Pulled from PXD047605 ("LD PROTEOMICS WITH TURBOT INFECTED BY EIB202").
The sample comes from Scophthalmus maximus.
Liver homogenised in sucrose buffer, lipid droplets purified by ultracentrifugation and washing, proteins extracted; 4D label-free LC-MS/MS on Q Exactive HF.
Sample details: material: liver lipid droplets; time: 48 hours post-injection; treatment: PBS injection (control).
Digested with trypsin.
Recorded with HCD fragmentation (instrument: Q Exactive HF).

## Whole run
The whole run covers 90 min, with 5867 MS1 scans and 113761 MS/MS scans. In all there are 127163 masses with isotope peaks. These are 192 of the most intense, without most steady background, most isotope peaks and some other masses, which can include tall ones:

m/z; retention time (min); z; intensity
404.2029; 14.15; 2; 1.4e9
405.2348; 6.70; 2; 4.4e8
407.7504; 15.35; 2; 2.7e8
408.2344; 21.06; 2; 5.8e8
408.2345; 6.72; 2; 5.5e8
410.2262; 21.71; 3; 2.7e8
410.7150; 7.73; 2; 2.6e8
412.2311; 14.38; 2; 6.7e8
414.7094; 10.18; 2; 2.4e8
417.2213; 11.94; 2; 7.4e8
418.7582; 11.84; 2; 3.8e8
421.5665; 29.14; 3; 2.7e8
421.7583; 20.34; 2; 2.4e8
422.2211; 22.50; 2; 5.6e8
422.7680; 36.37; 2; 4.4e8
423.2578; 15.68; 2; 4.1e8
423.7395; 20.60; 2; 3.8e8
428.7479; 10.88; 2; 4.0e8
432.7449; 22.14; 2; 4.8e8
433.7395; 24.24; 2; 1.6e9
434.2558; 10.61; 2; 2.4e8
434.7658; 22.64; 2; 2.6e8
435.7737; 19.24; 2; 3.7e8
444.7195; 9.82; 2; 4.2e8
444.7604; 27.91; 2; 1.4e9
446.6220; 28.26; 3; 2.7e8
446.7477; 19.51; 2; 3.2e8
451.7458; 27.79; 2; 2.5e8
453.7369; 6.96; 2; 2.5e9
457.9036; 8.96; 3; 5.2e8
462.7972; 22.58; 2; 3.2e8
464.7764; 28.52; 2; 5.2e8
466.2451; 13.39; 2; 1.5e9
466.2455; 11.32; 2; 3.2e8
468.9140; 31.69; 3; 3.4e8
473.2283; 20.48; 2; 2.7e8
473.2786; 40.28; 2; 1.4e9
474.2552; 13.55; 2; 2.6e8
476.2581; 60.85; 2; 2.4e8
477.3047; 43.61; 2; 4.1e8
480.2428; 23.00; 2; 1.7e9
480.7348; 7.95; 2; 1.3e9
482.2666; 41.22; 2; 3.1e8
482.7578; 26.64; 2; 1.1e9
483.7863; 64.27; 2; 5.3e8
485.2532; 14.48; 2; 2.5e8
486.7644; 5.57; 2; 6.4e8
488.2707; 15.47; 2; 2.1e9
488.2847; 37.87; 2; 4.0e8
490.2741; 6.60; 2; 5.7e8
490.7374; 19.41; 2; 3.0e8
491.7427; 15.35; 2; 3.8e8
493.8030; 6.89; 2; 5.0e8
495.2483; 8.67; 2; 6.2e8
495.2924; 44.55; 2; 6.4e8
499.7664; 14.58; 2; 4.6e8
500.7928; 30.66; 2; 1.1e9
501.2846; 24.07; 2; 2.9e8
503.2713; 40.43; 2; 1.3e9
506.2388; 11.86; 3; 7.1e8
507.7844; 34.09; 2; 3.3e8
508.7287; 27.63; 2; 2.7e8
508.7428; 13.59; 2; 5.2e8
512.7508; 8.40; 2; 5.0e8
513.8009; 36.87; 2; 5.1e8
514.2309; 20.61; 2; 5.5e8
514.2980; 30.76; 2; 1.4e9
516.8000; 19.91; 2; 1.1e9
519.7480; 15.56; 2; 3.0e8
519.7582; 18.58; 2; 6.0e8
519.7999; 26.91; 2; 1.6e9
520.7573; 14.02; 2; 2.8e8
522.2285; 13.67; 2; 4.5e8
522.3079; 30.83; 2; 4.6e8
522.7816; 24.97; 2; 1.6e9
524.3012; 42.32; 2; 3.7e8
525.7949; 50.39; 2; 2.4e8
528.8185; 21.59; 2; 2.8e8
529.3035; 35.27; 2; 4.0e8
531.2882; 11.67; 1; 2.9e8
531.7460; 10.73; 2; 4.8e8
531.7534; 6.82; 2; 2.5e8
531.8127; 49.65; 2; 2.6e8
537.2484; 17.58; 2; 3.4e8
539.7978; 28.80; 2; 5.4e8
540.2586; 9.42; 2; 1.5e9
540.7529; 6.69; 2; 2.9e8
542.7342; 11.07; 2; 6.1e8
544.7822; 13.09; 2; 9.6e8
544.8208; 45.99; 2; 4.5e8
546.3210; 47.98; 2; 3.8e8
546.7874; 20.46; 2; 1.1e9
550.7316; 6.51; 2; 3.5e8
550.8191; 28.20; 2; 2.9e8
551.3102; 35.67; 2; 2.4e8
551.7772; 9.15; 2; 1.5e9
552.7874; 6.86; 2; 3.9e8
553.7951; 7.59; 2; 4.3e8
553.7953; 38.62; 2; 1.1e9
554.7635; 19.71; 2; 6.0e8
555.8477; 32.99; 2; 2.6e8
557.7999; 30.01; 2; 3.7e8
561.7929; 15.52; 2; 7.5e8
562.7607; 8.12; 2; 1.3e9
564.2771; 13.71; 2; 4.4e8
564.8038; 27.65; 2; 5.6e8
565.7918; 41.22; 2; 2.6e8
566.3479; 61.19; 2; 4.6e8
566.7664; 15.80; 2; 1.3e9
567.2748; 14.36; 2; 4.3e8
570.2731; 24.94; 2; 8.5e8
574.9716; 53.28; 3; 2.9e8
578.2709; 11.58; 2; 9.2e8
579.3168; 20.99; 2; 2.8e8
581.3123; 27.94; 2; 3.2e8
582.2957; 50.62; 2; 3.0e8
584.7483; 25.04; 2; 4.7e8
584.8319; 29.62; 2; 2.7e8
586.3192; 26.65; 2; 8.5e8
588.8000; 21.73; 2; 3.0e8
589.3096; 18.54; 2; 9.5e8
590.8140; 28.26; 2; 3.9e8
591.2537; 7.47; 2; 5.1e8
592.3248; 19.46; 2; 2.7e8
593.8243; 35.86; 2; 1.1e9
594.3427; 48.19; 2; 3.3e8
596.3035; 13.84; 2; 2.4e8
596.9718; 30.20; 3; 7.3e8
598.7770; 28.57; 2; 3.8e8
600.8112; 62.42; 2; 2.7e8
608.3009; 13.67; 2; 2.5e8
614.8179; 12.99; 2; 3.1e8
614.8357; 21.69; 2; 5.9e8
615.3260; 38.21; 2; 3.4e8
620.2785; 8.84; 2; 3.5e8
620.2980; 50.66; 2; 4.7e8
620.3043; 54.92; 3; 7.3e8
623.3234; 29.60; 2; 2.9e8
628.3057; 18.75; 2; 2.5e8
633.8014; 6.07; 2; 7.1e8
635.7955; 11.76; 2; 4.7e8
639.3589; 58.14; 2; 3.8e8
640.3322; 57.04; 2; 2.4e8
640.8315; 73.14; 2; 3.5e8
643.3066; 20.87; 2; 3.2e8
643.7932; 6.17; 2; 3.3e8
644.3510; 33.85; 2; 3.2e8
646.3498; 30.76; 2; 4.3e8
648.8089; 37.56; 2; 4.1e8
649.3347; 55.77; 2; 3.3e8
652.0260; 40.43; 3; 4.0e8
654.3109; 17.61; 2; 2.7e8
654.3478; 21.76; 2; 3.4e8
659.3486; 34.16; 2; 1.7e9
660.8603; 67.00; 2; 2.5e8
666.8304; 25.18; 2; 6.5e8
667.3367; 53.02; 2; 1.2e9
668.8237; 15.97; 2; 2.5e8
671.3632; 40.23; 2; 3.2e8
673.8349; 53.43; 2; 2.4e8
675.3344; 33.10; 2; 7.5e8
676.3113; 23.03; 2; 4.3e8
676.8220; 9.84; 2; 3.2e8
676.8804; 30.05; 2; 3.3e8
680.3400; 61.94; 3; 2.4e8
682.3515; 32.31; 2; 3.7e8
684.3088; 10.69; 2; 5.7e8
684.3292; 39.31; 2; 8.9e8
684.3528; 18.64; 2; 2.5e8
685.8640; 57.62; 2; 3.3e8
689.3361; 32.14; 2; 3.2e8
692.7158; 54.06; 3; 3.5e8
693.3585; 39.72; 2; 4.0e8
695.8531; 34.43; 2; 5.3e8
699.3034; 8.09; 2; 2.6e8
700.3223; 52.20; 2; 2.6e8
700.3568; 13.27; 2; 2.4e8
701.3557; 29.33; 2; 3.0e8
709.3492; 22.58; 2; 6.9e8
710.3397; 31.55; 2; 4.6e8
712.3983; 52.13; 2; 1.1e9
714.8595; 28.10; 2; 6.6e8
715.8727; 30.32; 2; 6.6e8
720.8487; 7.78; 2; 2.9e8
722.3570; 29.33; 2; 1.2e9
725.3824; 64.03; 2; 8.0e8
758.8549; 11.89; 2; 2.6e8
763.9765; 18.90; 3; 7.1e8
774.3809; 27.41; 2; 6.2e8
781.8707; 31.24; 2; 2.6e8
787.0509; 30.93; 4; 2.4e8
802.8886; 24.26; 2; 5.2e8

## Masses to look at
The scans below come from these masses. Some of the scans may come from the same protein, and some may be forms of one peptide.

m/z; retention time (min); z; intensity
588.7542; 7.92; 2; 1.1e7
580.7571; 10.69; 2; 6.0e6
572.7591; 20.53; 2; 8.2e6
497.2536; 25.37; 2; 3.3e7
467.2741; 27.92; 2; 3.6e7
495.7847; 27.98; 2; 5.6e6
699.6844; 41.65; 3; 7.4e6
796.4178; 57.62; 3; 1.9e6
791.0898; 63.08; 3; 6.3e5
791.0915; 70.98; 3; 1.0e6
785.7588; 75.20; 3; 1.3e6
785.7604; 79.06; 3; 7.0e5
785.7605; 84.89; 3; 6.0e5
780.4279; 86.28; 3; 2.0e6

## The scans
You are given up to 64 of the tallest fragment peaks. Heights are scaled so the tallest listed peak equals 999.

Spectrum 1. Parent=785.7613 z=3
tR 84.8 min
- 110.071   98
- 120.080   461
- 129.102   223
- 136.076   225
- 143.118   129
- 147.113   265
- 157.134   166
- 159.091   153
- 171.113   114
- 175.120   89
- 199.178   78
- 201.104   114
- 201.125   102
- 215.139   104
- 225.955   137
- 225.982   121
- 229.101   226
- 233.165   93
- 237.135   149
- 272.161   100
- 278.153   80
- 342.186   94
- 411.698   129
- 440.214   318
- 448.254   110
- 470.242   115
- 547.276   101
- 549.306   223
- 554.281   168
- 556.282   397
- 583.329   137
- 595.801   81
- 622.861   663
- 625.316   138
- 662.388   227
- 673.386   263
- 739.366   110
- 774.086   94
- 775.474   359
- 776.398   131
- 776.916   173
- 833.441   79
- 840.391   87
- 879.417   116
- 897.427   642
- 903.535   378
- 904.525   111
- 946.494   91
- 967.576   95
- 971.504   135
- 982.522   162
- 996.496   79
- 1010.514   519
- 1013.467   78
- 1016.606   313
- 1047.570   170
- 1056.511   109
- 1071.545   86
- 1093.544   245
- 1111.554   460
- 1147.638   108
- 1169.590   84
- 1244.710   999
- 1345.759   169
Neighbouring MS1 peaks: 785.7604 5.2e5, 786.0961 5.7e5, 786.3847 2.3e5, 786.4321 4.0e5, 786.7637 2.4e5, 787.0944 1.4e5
Peak labels: 147.113 = y1 +K; 278.153 = y2 +M; 448.254 = y4 +AV; 549.306 = y5 +T; 662.388 = y6 +I; 775.474 = y7 +L; 903.535 = y8 +Q; 1016.606 = y9 +L; 1147.638 = y10 +M; 1244.710 = y11 +P; 622.861 = y11^2; 1345.759 = y12 +T; 673.386 = y12^2; 237.135 = b2 +HV; 554.281 = b5 +GM[Oxidation]I; 625.316 = b6 +A; 739.366 = b8 +GG; 840.391 = b9 +T; 897.427 = b10 +G; 1010.514 = b11 +I; 1111.554 = b12 +T; 556.282 = b12^2; 129.102 = y1-18; 411.698 = b9-18^2; 879.417 = b10-18; 440.214 = b10-18^2; 1093.544 = b12-18; 547.276 = b12-18^2; 595.801 = b13-18^2; 143.118 = int GI-28; 171.113 = int GI; 201.104 = int PM-28; 215.139 = int IT; 229.101 = int PM; 272.161 = int TGI; 342.186 = int PML; 470.242 = int PMLQ; 583.329 = int PMLQL; 110.071 = H immonium
Candidates: {"HVGM[Oxidation]IAGGTGITPMLQLITAVMK": "99%"}
Protein: NADH-cytochrome b5 reductase 3 (LOC118292995, A0A8D2ZUJ6)

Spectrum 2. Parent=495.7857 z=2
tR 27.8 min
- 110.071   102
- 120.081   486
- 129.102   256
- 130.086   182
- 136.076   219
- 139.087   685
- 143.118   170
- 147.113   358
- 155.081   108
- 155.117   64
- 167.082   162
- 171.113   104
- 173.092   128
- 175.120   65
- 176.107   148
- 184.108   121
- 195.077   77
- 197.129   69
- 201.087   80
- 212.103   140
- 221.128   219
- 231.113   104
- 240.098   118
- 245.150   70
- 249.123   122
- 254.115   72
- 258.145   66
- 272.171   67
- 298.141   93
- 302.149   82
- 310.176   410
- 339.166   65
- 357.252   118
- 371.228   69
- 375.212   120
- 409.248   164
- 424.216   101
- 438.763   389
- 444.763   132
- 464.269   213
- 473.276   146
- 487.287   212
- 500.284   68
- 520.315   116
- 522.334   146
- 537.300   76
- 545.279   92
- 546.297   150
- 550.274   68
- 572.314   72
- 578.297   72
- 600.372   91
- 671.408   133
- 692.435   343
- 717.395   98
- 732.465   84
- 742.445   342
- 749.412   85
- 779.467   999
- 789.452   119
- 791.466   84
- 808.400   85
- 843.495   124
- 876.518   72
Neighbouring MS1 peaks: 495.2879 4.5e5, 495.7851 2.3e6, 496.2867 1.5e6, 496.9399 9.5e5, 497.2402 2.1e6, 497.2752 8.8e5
Peak labels: 147.113 = y1 +K; 310.176 = y2 +Y; 409.248 = y3 +V; 522.334 = y4 +L; 692.435 = y6 +GL; 779.467 = y7 +S; 876.518 = y8 +P; 438.763 = y8^2; 212.103 = b2 +[Carbamidomethyl]-GP; 129.102 = y1-18; 130.086 = y1-17; 184.108 = a2; 258.145 = int SGL; 371.228 = int SGLL; 136.076 = Y immonium
Candidates: {"[Carbamidomethyl]-GPSGLLVYK": "80%"}
Protein: NADH-cytochrome b5 reductase 3 (LOC118292995, A0A8D2ZUJ6), if the peptide is right

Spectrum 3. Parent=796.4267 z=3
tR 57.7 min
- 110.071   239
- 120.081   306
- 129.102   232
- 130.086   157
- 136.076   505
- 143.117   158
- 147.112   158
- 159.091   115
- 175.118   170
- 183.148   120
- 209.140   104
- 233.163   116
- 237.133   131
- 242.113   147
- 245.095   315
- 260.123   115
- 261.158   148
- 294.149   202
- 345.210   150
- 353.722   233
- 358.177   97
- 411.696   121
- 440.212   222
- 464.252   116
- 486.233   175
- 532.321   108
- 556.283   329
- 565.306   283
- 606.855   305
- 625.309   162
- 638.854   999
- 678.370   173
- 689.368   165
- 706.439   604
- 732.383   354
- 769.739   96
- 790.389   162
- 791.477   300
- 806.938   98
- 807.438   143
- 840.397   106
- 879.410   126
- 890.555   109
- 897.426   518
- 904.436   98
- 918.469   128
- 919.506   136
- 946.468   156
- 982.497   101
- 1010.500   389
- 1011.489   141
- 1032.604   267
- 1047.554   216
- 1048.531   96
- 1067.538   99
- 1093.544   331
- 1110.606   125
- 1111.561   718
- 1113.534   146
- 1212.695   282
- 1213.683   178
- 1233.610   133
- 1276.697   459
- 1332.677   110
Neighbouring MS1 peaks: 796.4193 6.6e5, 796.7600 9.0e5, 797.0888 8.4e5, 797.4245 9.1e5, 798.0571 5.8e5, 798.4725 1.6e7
Peak labels: 147.112 = y1 +K; 1276.697 = y11; 638.854 = y11^2; 689.368 = y12^2 +T; 1047.554 = y20^2; 237.133 = b2 +HV; 625.309 = b6; 840.397 = b9 +GGT; 897.426 = b10 +G; 1010.500 = b11 +I; 1111.561 = b12 +T; 556.283 = b12^2; 129.102 = y1-18; 130.086 = y1-17; 1067.538 = y21-17^2; 411.696 = b9-18^2; 879.410 = b10-18; 440.212 = b10-18^2; 1093.544 = b12-18; 209.140 = a2; 110.071 = H immonium
Candidates: {"HVGM[Oxidation]IAGGTGITPM[Dioxidation]LQLITAVMK": "35%"}
Protein: NADH-cytochrome b5 reductase 3 (LOC118292995, A0A8D2ZUJ6), if the peptide is right

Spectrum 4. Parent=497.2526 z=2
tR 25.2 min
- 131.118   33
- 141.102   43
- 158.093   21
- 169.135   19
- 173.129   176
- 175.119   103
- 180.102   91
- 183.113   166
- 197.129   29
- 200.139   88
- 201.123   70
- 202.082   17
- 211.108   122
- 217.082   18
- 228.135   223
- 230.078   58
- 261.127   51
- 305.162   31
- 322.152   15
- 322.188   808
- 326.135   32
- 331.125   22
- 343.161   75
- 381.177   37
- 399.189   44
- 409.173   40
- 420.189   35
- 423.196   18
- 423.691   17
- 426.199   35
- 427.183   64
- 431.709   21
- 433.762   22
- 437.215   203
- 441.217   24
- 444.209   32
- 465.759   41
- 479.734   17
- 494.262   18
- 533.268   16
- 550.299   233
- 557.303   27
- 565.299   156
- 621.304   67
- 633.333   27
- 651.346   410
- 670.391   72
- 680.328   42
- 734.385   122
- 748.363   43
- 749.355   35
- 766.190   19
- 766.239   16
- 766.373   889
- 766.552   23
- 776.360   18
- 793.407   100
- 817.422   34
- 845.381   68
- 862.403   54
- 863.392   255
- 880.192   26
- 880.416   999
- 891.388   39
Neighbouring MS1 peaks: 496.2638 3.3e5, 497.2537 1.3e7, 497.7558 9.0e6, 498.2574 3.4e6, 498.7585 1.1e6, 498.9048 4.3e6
Peak labels: 175.119 = y1 +R; 322.188 = y2 +F; 437.215 = y3 +D; 550.299 = y4 +I; 651.346 = y5 +T; 766.373 = y6 +D; 880.416 = y7 +N; 228.135 = b2 +IN; 343.161 = b3 +D; 444.209 = b4 +T; 158.093 = y1-17; 305.162 = y2-17; 420.189 = y3-17; 533.268 = y4-17; 633.333 = y5-18; 748.363 = y6-18; 862.403 = y7-18; 863.392 = y7-17; 431.709 = y7-18^2; 211.108 = b2-17; 326.135 = b3-17; 426.199 = b4-18; 427.183 = b4-17; 200.139 = a2; 202.082 = int ND-28; 217.082 = int DT; 230.078 = int ND; 331.125 = int NDT
Candidates: {"INDTIDFR": "99%"}
Protein: NADH-cytochrome b5 reductase 3 (LOC118292995, A0A8D2ZUJ6)

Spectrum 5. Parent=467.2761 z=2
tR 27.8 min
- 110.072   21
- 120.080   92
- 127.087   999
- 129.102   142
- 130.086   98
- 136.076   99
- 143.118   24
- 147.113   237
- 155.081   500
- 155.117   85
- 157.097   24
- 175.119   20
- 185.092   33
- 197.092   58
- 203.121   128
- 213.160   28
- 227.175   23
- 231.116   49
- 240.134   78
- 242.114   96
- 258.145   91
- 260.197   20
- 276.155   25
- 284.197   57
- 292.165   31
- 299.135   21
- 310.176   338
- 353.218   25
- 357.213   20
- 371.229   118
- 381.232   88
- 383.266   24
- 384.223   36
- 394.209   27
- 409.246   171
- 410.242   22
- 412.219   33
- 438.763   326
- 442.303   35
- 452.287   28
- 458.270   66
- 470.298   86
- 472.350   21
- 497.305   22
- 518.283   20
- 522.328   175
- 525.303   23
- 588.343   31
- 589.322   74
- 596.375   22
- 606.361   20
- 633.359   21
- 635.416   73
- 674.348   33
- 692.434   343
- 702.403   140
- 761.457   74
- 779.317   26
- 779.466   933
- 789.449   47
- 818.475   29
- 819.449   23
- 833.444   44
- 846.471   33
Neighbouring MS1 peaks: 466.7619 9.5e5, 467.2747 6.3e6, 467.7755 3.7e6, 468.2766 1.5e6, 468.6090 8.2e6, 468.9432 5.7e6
Peak labels: 147.113 = y1 +K; 310.176 = y2 +Y; 409.246 = y3 +V; 522.328 = y4 +L; 635.416 = y5 +L; 692.434 = y6 +G; 779.466 = y7 +S; 438.763 = y8^2 +P; 155.081 = b2 +GP; 242.114 = b3 +S; 299.135 = b4 +G; 412.219 = b5 +L; 525.303 = b6 +L; 129.102 = y1-18; 130.086 = y1-17; 292.165 = y2-18; 761.457 = y7-18; 381.232 = y7-18^2; 394.209 = b5-18; 606.361 = b7-18; 127.087 = a2; 384.223 = a5; 497.305 = a6; 458.270 = precursor-18^2; 157.097 = int PS-28; 185.092 = int PS; 213.160 = int LV; 227.175 = int LL; 240.134 = int SGL-18; 258.145 = int SGL; 284.197 = int GLL; 371.229 = int SGLL; 383.266 = int GLLV; 136.076 = Y immonium
Candidates: {"GPSGLLVYK": "99%"}
Protein: NADH-cytochrome b5 reductase 3 (LOC118292995, A0A8D2ZUJ6)
Further peaks fit a co-eluting peptide: VMIALEEK/2 at m/z 466.76, with 231.116 = b2; 276.155 = y2; 518.283 = y4; 589.322 = y5; 702.403 = y6; 833.444 = y7

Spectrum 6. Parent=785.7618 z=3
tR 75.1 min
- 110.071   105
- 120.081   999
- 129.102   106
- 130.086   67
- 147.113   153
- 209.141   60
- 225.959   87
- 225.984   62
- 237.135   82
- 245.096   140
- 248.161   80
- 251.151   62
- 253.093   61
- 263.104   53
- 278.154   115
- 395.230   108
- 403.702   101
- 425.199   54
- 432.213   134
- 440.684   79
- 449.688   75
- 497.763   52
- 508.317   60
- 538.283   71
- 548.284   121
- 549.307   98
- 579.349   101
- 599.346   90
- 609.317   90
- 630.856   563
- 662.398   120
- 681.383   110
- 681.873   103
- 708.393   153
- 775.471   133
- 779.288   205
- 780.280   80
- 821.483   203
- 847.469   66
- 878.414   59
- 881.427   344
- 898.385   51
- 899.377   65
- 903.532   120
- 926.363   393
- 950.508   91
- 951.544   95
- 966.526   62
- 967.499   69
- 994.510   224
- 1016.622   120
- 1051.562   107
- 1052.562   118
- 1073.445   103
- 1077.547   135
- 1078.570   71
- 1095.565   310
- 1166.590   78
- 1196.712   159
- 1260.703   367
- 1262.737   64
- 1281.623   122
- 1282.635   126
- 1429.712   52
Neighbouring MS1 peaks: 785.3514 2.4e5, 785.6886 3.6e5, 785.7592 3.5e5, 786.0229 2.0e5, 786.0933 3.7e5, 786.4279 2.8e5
The same precursor as scan 1, but 10 min earlier. A modification may sit on another residue here, which would move the fragments between the two sites. Recurring here: that scan's b2, y1, y2, y5, y6, y7, y8 and y9.
Peak labels: 147.113 = y1 +K; 278.154 = y2 +M; 549.307 = y5 +TAV; 662.398 = y6 +I; 775.471 = y7 +L; 903.532 = y8 +Q; 1016.622 = y9 +L; 1260.703 = y11 +PM[Oxidation]; 630.856 = y11^2; 681.383 = y12^2 +T; 237.135 = b2 +HV; 425.199 = b4 +GM; 538.283 = b5 +I; 609.317 = b6 +A; 881.427 = b10; 994.510 = b11 +I; 497.763 = b11^2; 1095.565 = b12 +T; 548.284 = b12^2; 129.102 = y1-18; 130.086 = y1-17; 1196.712 = y11-64; 1051.562 = y21-17^2; 403.702 = b9-18^2; 432.213 = b10-18^2; 1077.547 = b12-18; 209.141 = a2; 966.526 = a11; 245.096 = int PM[Oxidation]; 110.071 = H immonium
Candidates: {"HVGMIAGGTGITPM[Oxidation]LQLITAVMK": "99%"}
Protein: NADH-cytochrome b5 reductase 3 (LOC118292995, A0A8D2ZUJ6)

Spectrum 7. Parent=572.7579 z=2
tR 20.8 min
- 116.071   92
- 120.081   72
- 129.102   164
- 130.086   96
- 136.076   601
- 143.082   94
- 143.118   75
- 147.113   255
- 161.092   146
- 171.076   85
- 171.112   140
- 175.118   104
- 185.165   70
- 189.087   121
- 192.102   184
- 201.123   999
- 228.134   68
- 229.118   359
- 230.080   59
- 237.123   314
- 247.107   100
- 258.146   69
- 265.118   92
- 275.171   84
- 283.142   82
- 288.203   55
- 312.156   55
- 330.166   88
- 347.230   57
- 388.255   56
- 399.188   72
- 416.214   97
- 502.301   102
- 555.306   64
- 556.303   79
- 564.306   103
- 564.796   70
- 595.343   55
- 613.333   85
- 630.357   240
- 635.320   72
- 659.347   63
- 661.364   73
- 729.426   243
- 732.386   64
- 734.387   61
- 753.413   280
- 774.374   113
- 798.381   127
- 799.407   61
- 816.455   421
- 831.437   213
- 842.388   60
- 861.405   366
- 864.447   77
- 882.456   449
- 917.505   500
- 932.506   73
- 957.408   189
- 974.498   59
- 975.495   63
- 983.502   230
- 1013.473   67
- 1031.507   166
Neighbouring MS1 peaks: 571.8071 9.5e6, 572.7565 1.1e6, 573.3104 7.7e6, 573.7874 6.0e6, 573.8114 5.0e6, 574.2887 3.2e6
Peak labels: 175.118 = y1 +R; 288.203 = y2 +L; 635.320 = y5 +MES; 798.381 = y6 +Y; 1013.473 = y8 +SQ; 136.076 = Y immonium
Candidates: {"MSQYMESLR": "90%"}
Protein: NADH-cytochrome b5 reductase 3 (LOC118292995, A0A8D2ZUJ6)
Further peaks fit a co-eluting peptide: DLTSVQNLQK/2 at m/z 573.31, with 147.113 = y1; 229.118 = b2; 275.171 = y2; 330.166 = b3; 388.255 = y3; 502.301 = y4; 630.357 = y5; 729.426 = y6; 816.455 = y7; 917.505 = y8

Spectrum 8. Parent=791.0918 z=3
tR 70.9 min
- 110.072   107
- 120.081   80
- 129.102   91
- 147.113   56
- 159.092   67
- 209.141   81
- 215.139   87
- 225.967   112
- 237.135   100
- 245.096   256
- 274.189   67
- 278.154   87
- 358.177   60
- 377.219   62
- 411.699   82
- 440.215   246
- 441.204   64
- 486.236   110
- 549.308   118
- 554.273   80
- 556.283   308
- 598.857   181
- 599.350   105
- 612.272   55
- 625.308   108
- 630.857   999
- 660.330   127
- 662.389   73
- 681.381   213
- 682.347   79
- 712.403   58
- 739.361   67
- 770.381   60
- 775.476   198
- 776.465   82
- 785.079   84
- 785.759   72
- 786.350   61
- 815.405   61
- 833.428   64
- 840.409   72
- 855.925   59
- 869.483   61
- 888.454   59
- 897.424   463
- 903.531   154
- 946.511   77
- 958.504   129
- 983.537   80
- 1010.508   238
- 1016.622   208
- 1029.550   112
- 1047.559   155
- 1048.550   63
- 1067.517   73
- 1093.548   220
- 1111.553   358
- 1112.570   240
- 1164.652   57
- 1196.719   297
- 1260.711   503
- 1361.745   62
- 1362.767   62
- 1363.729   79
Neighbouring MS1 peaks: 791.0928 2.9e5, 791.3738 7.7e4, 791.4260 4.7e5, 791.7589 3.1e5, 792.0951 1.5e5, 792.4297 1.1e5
Compared with scan 6, the neutral mass is about 15.99 Da heavier. Recurring here: scan 6's y5, y6, y7, y8, y9, y11, y11^2 and y12^2. Shifted by that mass: that scan's b5 to 554.273, b6 to 625.308, b10 to 897.424, b11 to 1010.508, b12 to 1111.553.
Peak labels: 147.113 = y1 +K; 278.154 = y2 +M; 377.219 = y3 +V; 549.308 = y5 +TA; 662.389 = y6 +I; 775.476 = y7 +L; 903.531 = y8 +Q; 1016.622 = y9 +L; 1260.711 = y11 +PM[Oxidation]; 630.857 = y11^2; 1361.745 = y12 +T; 681.381 = y12^2; 237.135 = b2 +HV; 554.273 = b5 +GM[Oxidation]I; 625.308 = b6 +A; 682.347 = b7 +G; 739.361 = b8 +G; 840.409 = b9 +T; 897.424 = b10 +G; 1010.508 = b11 +I; 1111.553 = b12 +T; 556.283 = b12^2; 1047.559 = b21^2; 129.102 = y1-18; 598.857 = y11-64^2; 411.699 = b9-18^2; 833.428 = b10-64; 440.215 = b10-18^2; 946.511 = b11-64; 1093.548 = b12-18; 209.141 = a2; 785.079 = precursor-18^3; 215.139 = int IT; 245.096 = int PM[Oxidation]; 358.177 = int PM[Oxidation]L; 486.236 = int PM[Oxidation]LQ; 712.403 = int PM[Oxidation]LQLI; 110.072 = H immonium
Candidates: {"HVGM[Oxidation]IAGGTGITPM[Oxidation]LQLITAVMK": "99%"}
Protein: NADH-cytochrome b5 reductase 3 (LOC118292995, A0A8D2ZUJ6)

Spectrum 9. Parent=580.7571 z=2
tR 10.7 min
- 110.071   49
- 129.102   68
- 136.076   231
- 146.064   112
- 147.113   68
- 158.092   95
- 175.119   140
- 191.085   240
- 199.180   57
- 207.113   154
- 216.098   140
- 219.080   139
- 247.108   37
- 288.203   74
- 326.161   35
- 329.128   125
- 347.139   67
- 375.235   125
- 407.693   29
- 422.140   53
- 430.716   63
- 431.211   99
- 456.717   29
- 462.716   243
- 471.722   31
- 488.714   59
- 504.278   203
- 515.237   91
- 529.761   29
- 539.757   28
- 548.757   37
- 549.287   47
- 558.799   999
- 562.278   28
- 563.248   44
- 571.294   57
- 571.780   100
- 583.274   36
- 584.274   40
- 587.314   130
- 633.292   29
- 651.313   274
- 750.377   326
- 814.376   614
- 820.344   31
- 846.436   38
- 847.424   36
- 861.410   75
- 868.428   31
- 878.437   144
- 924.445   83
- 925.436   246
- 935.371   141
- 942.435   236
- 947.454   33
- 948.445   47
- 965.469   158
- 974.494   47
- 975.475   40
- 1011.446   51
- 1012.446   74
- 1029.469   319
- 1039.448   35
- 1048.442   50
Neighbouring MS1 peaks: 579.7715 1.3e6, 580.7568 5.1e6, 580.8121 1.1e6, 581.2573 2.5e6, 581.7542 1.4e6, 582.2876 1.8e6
Compared with scan 7, the neutral mass is about 16.00 Da heavier. Recurring here: scan 7's y1 and y2. Moved by the same mass: scan 7's y5 to 651.313, y6 to 814.376, y8 to 1029.469.
Peak labels: 175.119 = y1 +R; 288.203 = y2 +L; 375.235 = y3 +S; 504.278 = y4 +E; 651.313 = y5 +M[Oxidation]; 326.161 = y5^2; 814.376 = y6 +Y; 407.693 = y6^2; 942.435 = y7 +Q; 471.722 = y7^2; 1029.469 = y8 +S; 515.237 = y8^2; 219.080 = b2 +MS; 347.139 = b3 +Q; 158.092 = y1-17; 587.314 = y5-64; 750.377 = y6-64; 878.437 = y7-64; 462.716 = y7-18^2; 965.469 = y8-64; 1012.446 = y8-17; 329.128 = b3-18; 191.085 = a2; 548.757 = precursor-64^2; 216.098 = int SQ; 136.076 = Y immonium
Candidates: {"MSQYM[Oxidation]ESLR": "99%"}
Protein: NADH-cytochrome b5 reductase 3 (LOC118292995, A0A8D2ZUJ6)

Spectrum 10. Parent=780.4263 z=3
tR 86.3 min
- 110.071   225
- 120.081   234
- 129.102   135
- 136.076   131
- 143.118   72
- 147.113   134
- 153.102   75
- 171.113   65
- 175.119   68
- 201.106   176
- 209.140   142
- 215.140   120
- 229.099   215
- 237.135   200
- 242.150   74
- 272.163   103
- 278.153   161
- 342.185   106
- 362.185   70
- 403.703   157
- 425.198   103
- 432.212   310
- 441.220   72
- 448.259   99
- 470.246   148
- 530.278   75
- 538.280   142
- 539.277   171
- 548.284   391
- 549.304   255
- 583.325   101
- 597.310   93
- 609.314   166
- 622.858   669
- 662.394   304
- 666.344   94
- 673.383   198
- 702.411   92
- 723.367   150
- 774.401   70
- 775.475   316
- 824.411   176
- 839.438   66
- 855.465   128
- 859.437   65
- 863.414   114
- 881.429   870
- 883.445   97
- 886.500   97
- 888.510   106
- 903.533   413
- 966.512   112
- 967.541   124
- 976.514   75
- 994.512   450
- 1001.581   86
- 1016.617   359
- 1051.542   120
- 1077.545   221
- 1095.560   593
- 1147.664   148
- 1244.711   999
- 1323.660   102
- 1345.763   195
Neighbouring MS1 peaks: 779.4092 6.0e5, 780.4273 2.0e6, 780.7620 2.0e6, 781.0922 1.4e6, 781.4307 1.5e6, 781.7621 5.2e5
Relative to scan 1, the neutral mass is about 16.01 Da lighter. Shared peaks include that scan's y6, y7, y8, y9, y11, y11^2, y12 and y12^2. Shifted by that mass: that scan's b5 to 538.280, b6 to 609.314, b8 to 723.367, b10 to 881.429, b11 to 994.512.
Peak labels: 147.113 = y1 +K; 278.153 = y2 +M; 448.259 = y4 +AV; 549.304 = y5 +T; 662.394 = y6 +I; 775.475 = y7 +L; 903.533 = y8 +Q; 1016.617 = y9 +L; 1147.664 = y10 +M; 1244.711 = y11 +P; 622.858 = y11^2; 1345.763 = y12 +T; 673.383 = y12^2; 237.135 = b2 +HV; 425.198 = b4 +GM; 538.280 = b5 +I; 609.314 = b6 +A; 666.344 = b7 +G; 723.367 = b8 +G; 362.185 = b8^2; 824.411 = b9 +T; 881.429 = b10 +G; 441.220 = b10^2; 994.512 = b11 +I; 1095.560 = b12 +T; 548.284 = b12^2; 1323.660 = b14 +PM; 839.438 = b17^2 +LQL; 129.102 = y1-18; 886.500 = y8-17; 403.703 = b9-18^2; 863.414 = b10-18; 432.212 = b10-18^2; 1077.545 = b12-18; 539.277 = b12-18^2; 209.140 = a2; 143.118 = int GI-28; 171.113 = int GI; 201.106 = int PM-28; 215.140 = int IT; 229.099 = int PM; 242.150 = int LQ; 272.163 = int TGI; 342.185 = int PML; 470.246 = int PMLQ; 583.325 = int PMLQL; 110.071 = H immonium
Candidates: {"HVGMIAGGTGITPMLQLITAVMK": "99%"}
Protein: NADH-cytochrome b5 reductase 3 (LOC118292995, A0A8D2ZUJ6)

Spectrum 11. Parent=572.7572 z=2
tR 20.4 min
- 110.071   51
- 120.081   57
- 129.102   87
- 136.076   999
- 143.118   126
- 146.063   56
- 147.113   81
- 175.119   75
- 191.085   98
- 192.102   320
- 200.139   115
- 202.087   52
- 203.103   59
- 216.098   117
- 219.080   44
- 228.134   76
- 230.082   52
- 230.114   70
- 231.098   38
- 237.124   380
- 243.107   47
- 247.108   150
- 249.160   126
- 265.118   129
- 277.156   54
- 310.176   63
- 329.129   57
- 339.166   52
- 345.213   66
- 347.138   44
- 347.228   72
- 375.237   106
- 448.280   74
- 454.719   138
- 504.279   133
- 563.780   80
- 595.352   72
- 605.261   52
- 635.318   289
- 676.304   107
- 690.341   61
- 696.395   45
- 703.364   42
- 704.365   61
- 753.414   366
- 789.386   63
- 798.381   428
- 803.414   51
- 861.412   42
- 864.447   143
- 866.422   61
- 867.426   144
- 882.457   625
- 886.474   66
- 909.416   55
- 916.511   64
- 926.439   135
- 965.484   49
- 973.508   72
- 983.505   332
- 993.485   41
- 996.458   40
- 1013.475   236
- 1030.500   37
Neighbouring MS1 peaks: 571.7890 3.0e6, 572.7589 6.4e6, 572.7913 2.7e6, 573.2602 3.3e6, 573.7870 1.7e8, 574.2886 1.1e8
The same precursor as scan 7 and at about the same time. The peaks in common include scan 7's y1, y5, y6 and y8.
Peak labels: 175.119 = y1 +R; 375.237 = y3 +SL; 504.279 = y4 +E; 635.318 = y5 +M; 798.381 = y6 +Y; 926.439 = y7 +Q; 1013.475 = y8 +S; 219.080 = b2 +MS; 347.138 = b3 +Q; 909.416 = y7-17; 454.719 = y7-18^2; 329.129 = b3-18; 191.085 = a2; 136.076 = Y immonium
Candidates: {"MSQYMESLR": "90%"}
Protein: NADH-cytochrome b5 reductase 3 (LOC118292995, A0A8D2ZUJ6)

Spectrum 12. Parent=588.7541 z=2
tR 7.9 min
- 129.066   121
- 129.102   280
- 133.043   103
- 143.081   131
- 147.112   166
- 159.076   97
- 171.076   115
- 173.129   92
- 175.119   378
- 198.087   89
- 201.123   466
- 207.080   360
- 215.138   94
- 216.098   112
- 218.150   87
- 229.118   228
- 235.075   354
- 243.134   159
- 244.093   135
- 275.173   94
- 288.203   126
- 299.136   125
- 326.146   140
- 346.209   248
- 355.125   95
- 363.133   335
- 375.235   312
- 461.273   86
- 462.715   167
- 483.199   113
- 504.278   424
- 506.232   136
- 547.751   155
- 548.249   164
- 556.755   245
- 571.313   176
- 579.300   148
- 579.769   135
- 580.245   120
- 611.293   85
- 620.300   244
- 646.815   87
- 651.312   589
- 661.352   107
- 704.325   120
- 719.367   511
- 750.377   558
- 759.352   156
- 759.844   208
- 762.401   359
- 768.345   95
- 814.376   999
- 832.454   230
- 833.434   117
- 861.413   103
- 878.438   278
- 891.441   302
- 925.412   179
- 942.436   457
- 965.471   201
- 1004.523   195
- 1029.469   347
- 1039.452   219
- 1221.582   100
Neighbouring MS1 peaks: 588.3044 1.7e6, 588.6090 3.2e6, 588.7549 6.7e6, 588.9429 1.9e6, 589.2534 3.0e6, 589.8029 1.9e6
Compared with scan 9, the neutral mass is about 15.99 Da heavier. Shared peaks include that scan's y1, y2, y3, y4, y5, y6, y7 and y8. Moved by the same mass: scan 9's b2 to 235.075, b3 to 363.133.
Peak labels: 175.119 = y1 +R; 288.203 = y2 +L; 375.235 = y3 +S; 504.278 = y4 +E; 651.312 = y5 +M[Oxidation]; 814.376 = y6 +Y; 942.436 = y7 +Q; 1029.469 = y8 +S; 235.075 = b2 +M[Oxidation]S; 363.133 = b3 +Q; 750.377 = y6-64; 878.438 = y7-64; 925.412 = y7-17; 462.715 = y7-18^2; 965.471 = y8-64; 506.232 = y8-18^2; 171.076 = b2-64; 299.136 = b3-64; 207.080 = a2; 556.755 = precursor-64^2; 580.245 = precursor-17^2
Candidates: {"M[Oxidation]SQYM[Oxidation]ESLR": "99%"}
Protein: NADH-cytochrome b5 reductase 3 (LOC118292995, A0A8D2ZUJ6)
Further peaks fit a co-eluting peptide: VEQDAGC[Carbamidomethyl]LETAEEGKK/3 at m/z 588.61, with 147.112 = y1; 229.118 = b2; 461.273 = y4; 661.352 = y6; 762.401 = y7; 891.441 = y8; 1004.523 = y9; 1221.582 = y11

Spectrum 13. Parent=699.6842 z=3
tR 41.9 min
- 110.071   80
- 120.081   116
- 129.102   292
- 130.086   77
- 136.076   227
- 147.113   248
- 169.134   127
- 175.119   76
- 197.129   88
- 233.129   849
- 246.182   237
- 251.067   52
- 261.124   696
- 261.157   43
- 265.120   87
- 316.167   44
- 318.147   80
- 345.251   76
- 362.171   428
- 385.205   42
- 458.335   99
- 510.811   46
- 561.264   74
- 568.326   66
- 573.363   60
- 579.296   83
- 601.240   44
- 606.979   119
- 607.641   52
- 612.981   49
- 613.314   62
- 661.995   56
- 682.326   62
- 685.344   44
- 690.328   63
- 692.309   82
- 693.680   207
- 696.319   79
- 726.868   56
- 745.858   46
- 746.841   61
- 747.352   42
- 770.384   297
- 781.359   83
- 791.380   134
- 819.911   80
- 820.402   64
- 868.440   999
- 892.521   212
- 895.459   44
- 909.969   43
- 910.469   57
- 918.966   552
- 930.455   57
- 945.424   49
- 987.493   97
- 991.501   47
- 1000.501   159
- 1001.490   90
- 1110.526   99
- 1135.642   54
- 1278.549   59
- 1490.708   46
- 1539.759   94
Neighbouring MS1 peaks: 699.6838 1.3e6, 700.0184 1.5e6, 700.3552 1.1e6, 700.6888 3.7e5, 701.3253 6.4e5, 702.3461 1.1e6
Peak labels: 147.113 = y1 +K; 246.182 = y2 +V; 345.251 = y3 +V; 458.335 = y4 +L; 573.363 = y5 +D; 892.521 = y8 +GYV; 510.811 = y9^2 +K; 1135.642 = y10 +D; 568.326 = y10^2; 726.868 = y13^2 +SDD; 1539.759 = y14 +S; 770.384 = y14^2; 819.911 = y15^2 +V; 868.440 = y16^2 +P; 579.296 = y16^3; 918.966 = y17^2 +T; 612.981 = y17^3; 1000.501 = y18^2 +Y; 261.124 = b2 +PY; 362.171 = b3 +T; 129.102 = y1-18; 130.086 = y1-17; 909.969 = y17-18^2; 991.501 = y18-18^2; 233.129 = a2; 693.680 = precursor-18^3; 169.134 = int PV-28; 197.129 = int PV; 265.120 = int YT; 136.076 = Y immonium; 613.314 = y17^3 iso1; 910.469 = y17-18^2 iso1
Candidates: {"PYTPVSSDDDKGYVDLVVK": "99%"}
Protein: NADH-cytochrome b5 reductase 3 (LOC118292995, A0A8D2ZUJ6)

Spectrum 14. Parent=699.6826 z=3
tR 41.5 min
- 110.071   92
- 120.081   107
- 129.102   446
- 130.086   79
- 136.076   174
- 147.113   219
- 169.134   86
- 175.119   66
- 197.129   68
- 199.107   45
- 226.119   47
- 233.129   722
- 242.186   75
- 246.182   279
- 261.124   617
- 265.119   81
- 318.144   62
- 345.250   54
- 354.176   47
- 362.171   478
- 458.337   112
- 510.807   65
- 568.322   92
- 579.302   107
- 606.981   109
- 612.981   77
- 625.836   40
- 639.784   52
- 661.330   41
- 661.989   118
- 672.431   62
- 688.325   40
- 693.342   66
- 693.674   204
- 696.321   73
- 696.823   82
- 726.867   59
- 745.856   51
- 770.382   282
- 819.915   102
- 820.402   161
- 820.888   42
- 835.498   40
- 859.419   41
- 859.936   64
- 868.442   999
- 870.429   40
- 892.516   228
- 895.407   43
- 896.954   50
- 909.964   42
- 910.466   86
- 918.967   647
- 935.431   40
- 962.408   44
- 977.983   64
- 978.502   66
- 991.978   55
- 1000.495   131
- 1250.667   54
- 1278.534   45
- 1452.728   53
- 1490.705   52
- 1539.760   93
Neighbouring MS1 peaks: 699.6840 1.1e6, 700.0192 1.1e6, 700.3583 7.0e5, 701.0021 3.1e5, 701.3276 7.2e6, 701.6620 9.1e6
Same precursor as scan 13 and at about the same time. Recurring here: scan 13's y14, y14^2, y15^2, y16^2, y16^3, y17^2, y17^3 and y18^2.
Peak labels: 147.113 = y1 +K; 246.182 = y2 +V; 345.250 = y3 +V; 458.337 = y4 +L; 672.431 = y6 +VD; 835.498 = y7 +Y; 892.516 = y8 +G; 510.807 = y9^2 +K; 568.322 = y10^2 +D; 1250.667 = y11 +D; 625.836 = y11^2; 1452.728 = y13 +SD; 726.867 = y13^2; 1539.760 = y14 +S; 770.382 = y14^2; 819.915 = y15^2 +V; 868.442 = y16^2 +P; 579.302 = y16^3; 918.967 = y17^2 +T; 612.981 = y17^3; 1000.495 = y18^2 +Y; 261.124 = b2 +PY; 362.171 = b3 +T; 962.408 = b9; 129.102 = y1-18; 130.086 = y1-17; 859.936 = y16-17^2; 909.964 = y17-18^2; 991.978 = y18-17^2; 233.129 = a2; 169.134 = int PV-28; 197.129 = int PV; 199.107 = int TP; 265.119 = int YT; 136.076 = Y immonium; 910.466 = y17-18^2 iso1
Candidates: {"PYTPVSSDDDKGYVDLVVK": "99%"}
Protein: NADH-cytochrome b5 reductase 3 (LOC118292995, A0A8D2ZUJ6)

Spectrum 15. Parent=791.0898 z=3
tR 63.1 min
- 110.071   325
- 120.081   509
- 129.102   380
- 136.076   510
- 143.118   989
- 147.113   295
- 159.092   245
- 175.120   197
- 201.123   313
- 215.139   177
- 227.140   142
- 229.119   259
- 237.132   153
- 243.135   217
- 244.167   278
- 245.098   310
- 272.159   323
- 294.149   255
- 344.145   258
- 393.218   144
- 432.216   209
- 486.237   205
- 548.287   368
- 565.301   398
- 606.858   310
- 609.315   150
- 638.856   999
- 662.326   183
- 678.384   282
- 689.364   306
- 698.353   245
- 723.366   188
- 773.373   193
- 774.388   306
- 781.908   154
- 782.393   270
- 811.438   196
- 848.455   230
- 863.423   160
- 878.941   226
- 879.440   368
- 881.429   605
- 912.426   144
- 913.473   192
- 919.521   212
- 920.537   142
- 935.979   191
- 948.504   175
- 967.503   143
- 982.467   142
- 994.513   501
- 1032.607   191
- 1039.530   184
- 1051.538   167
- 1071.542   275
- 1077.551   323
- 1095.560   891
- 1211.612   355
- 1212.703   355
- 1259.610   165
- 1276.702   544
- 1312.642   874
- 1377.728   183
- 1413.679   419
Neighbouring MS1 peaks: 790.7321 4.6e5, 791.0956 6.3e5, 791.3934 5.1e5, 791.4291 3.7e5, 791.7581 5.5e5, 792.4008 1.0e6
Against scan 6, this peptide measures about 15.98 Da heavier. Shared peaks include that scan's b2, b6, b10, b11, b12, b12^2 and y1. Shifted by that mass: scan 6's y5 to 565.301, y6 to 678.384, y8 to 919.521, y9 to 1032.607, y11 to 1276.702.
Peak labels: 147.113 = y1 +K; 294.149 = y2 +M[Oxidation]; 393.218 = y3 +V; 565.301 = y5 +TA; 678.384 = y6 +I; 919.521 = y8 +QL; 1032.607 = y9 +L; 1276.702 = y11 +PM[Oxidation]; 638.856 = y11^2; 1377.728 = y12 +T; 689.364 = y12^2; 237.132 = b2 +HV; 609.315 = b6; 723.366 = b8 +GG; 881.429 = b10 +TG; 994.513 = b11 +I; 1095.560 = b12 +T; 548.287 = b12^2; 129.102 = y1-18; 1212.703 = y11-64; 606.858 = y11-64^2; 863.423 = b10-18; 432.216 = b10-18^2; 1077.551 = b12-18; 781.908 = b16-18^2; 782.393 = b16-17^2; 215.139 = int IT; 272.159 = int TGI; 486.237 = int PM[Oxidation]LQ; 110.071 = H immonium
Candidates: {"HVGMIAGGTGITPM[Oxidation]LQLITAVM[Oxidation]K": "99%"}
Protein: NADH-cytochrome b5 reductase 3 (LOC118292995, A0A8D2ZUJ6)

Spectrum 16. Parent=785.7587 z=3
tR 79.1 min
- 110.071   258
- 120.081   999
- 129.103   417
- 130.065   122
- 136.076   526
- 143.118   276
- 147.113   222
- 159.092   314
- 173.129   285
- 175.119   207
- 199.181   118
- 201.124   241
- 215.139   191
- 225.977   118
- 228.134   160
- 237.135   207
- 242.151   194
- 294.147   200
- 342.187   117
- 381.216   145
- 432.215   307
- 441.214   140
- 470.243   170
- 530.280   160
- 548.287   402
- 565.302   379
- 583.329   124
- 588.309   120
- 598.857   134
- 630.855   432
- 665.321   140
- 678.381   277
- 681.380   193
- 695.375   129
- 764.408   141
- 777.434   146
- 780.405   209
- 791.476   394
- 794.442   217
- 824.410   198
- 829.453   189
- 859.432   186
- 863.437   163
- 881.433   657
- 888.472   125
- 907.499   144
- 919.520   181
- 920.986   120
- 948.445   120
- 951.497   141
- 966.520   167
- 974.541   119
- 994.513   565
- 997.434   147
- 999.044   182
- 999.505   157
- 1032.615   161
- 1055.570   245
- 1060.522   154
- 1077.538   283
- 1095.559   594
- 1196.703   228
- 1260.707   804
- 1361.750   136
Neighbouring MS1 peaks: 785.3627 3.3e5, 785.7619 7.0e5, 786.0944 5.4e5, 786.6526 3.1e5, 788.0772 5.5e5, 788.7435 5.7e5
The same precursor as scan 6, but 4 min later. A modification may sit on another residue here, which would move the fragments between the two sites. Recurring here: scan 6's b10, b11, b12, b12^2, y1, y11, y11^2 and y12^2.
Peak labels: 147.113 = y1 +K; 294.147 = y2 +M[Oxidation]; 565.302 = y5 +TAV; 678.381 = y6 +I; 791.476 = y7 +L; 919.520 = y8 +Q; 1032.615 = y9 +L; 1260.707 = y11 +PM; 630.855 = y11^2; 1361.750 = y12 +T; 681.380 = y12^2; 237.135 = b2 +HV; 824.410 = b9; 881.433 = b10 +G; 441.214 = b10^2; 994.513 = b11 +I; 1095.559 = b12 +T; 548.287 = b12^2; 129.103 = y1-18; 1196.703 = y11-64; 598.857 = y11-64^2; 432.215 = b10-18^2; 1077.538 = b12-18; 966.520 = a11; 215.139 = int IT; 242.151 = int LQ; 342.187 = int PML; 470.243 = int PMLQ; 583.329 = int PMLQL; 110.071 = H immonium
Candidates: {"HVGMIAGGTGITPMLQLITAVM[Oxidation]K": "99%"}
Protein: NADH-cytochrome b5 reductase 3 (LOC118292995, A0A8D2ZUJ6)

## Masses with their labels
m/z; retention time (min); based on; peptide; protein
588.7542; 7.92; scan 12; M[Oxidation]SQYM[Oxidation]ESLR; NADH-cytochrome b5 reductase 3 (A0A8D2ZUJ6)
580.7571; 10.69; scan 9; MSQYM[Oxidation]ESLR; NADH-cytochrome b5 reductase 3 (A0A8D2ZUJ6)
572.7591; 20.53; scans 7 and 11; MSQYMESLR; NADH-cytochrome b5 reductase 3 (A0A8D2ZUJ6)
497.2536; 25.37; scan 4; INDTIDFR; NADH-cytochrome b5 reductase 3 (A0A8D2ZUJ6)
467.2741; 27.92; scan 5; GPSGLLVYK; NADH-cytochrome b5 reductase 3 (A0A8D2ZUJ6)
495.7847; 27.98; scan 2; [Carbamidomethyl]-GPSGLLVYK (uncertain); NADH-cytochrome b5 reductase 3 (A0A8D2ZUJ6), if the peptide is right
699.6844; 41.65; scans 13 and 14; PYTPVSSDDDKGYVDLVVK; NADH-cytochrome b5 reductase 3 (A0A8D2ZUJ6)
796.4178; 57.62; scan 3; HVGM[Oxidation]IAGGTGITPM[Dioxidation]LQLITAVMK (only a guess); NADH-cytochrome b5 reductase 3 (A0A8D2ZUJ6), if the peptide is right
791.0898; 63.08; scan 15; HVGMIAGGTGITPM[Oxidation]LQLITAVM[Oxidation]K; NADH-cytochrome b5 reductase 3 (A0A8D2ZUJ6)
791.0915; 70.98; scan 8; HVGM[Oxidation]IAGGTGITPM[Oxidation]LQLITAVMK; NADH-cytochrome b5 reductase 3 (A0A8D2ZUJ6)
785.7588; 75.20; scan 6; HVGMIAGGTGITPM[Oxidation]LQLITAVMK; NADH-cytochrome b5 reductase 3 (A0A8D2ZUJ6)
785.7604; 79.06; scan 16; HVGMIAGGTGITPMLQLITAVM[Oxidation]K; NADH-cytochrome b5 reductase 3 (A0A8D2ZUJ6)
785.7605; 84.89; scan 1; HVGM[Oxidation]IAGGTGITPMLQLITAVMK; NADH-cytochrome b5 reductase 3 (A0A8D2ZUJ6)
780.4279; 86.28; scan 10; HVGMIAGGTGITPMLQLITAVMK; NADH-cytochrome b5 reductase 3 (A0A8D2ZUJ6)

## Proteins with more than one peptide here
- Scans 1, 4, 5, 6, 7, 8, 9, 10, 11, 12, 13, 14, 15 and 16: 5 peptides of NADH-cytochrome b5 reductase 3 (LOC118292995, A0A8D2ZUJ6). These scans cover residues 91-109, 125-150 and 172-194 of its 429 residues. Scans 2 and 3 may belong here too.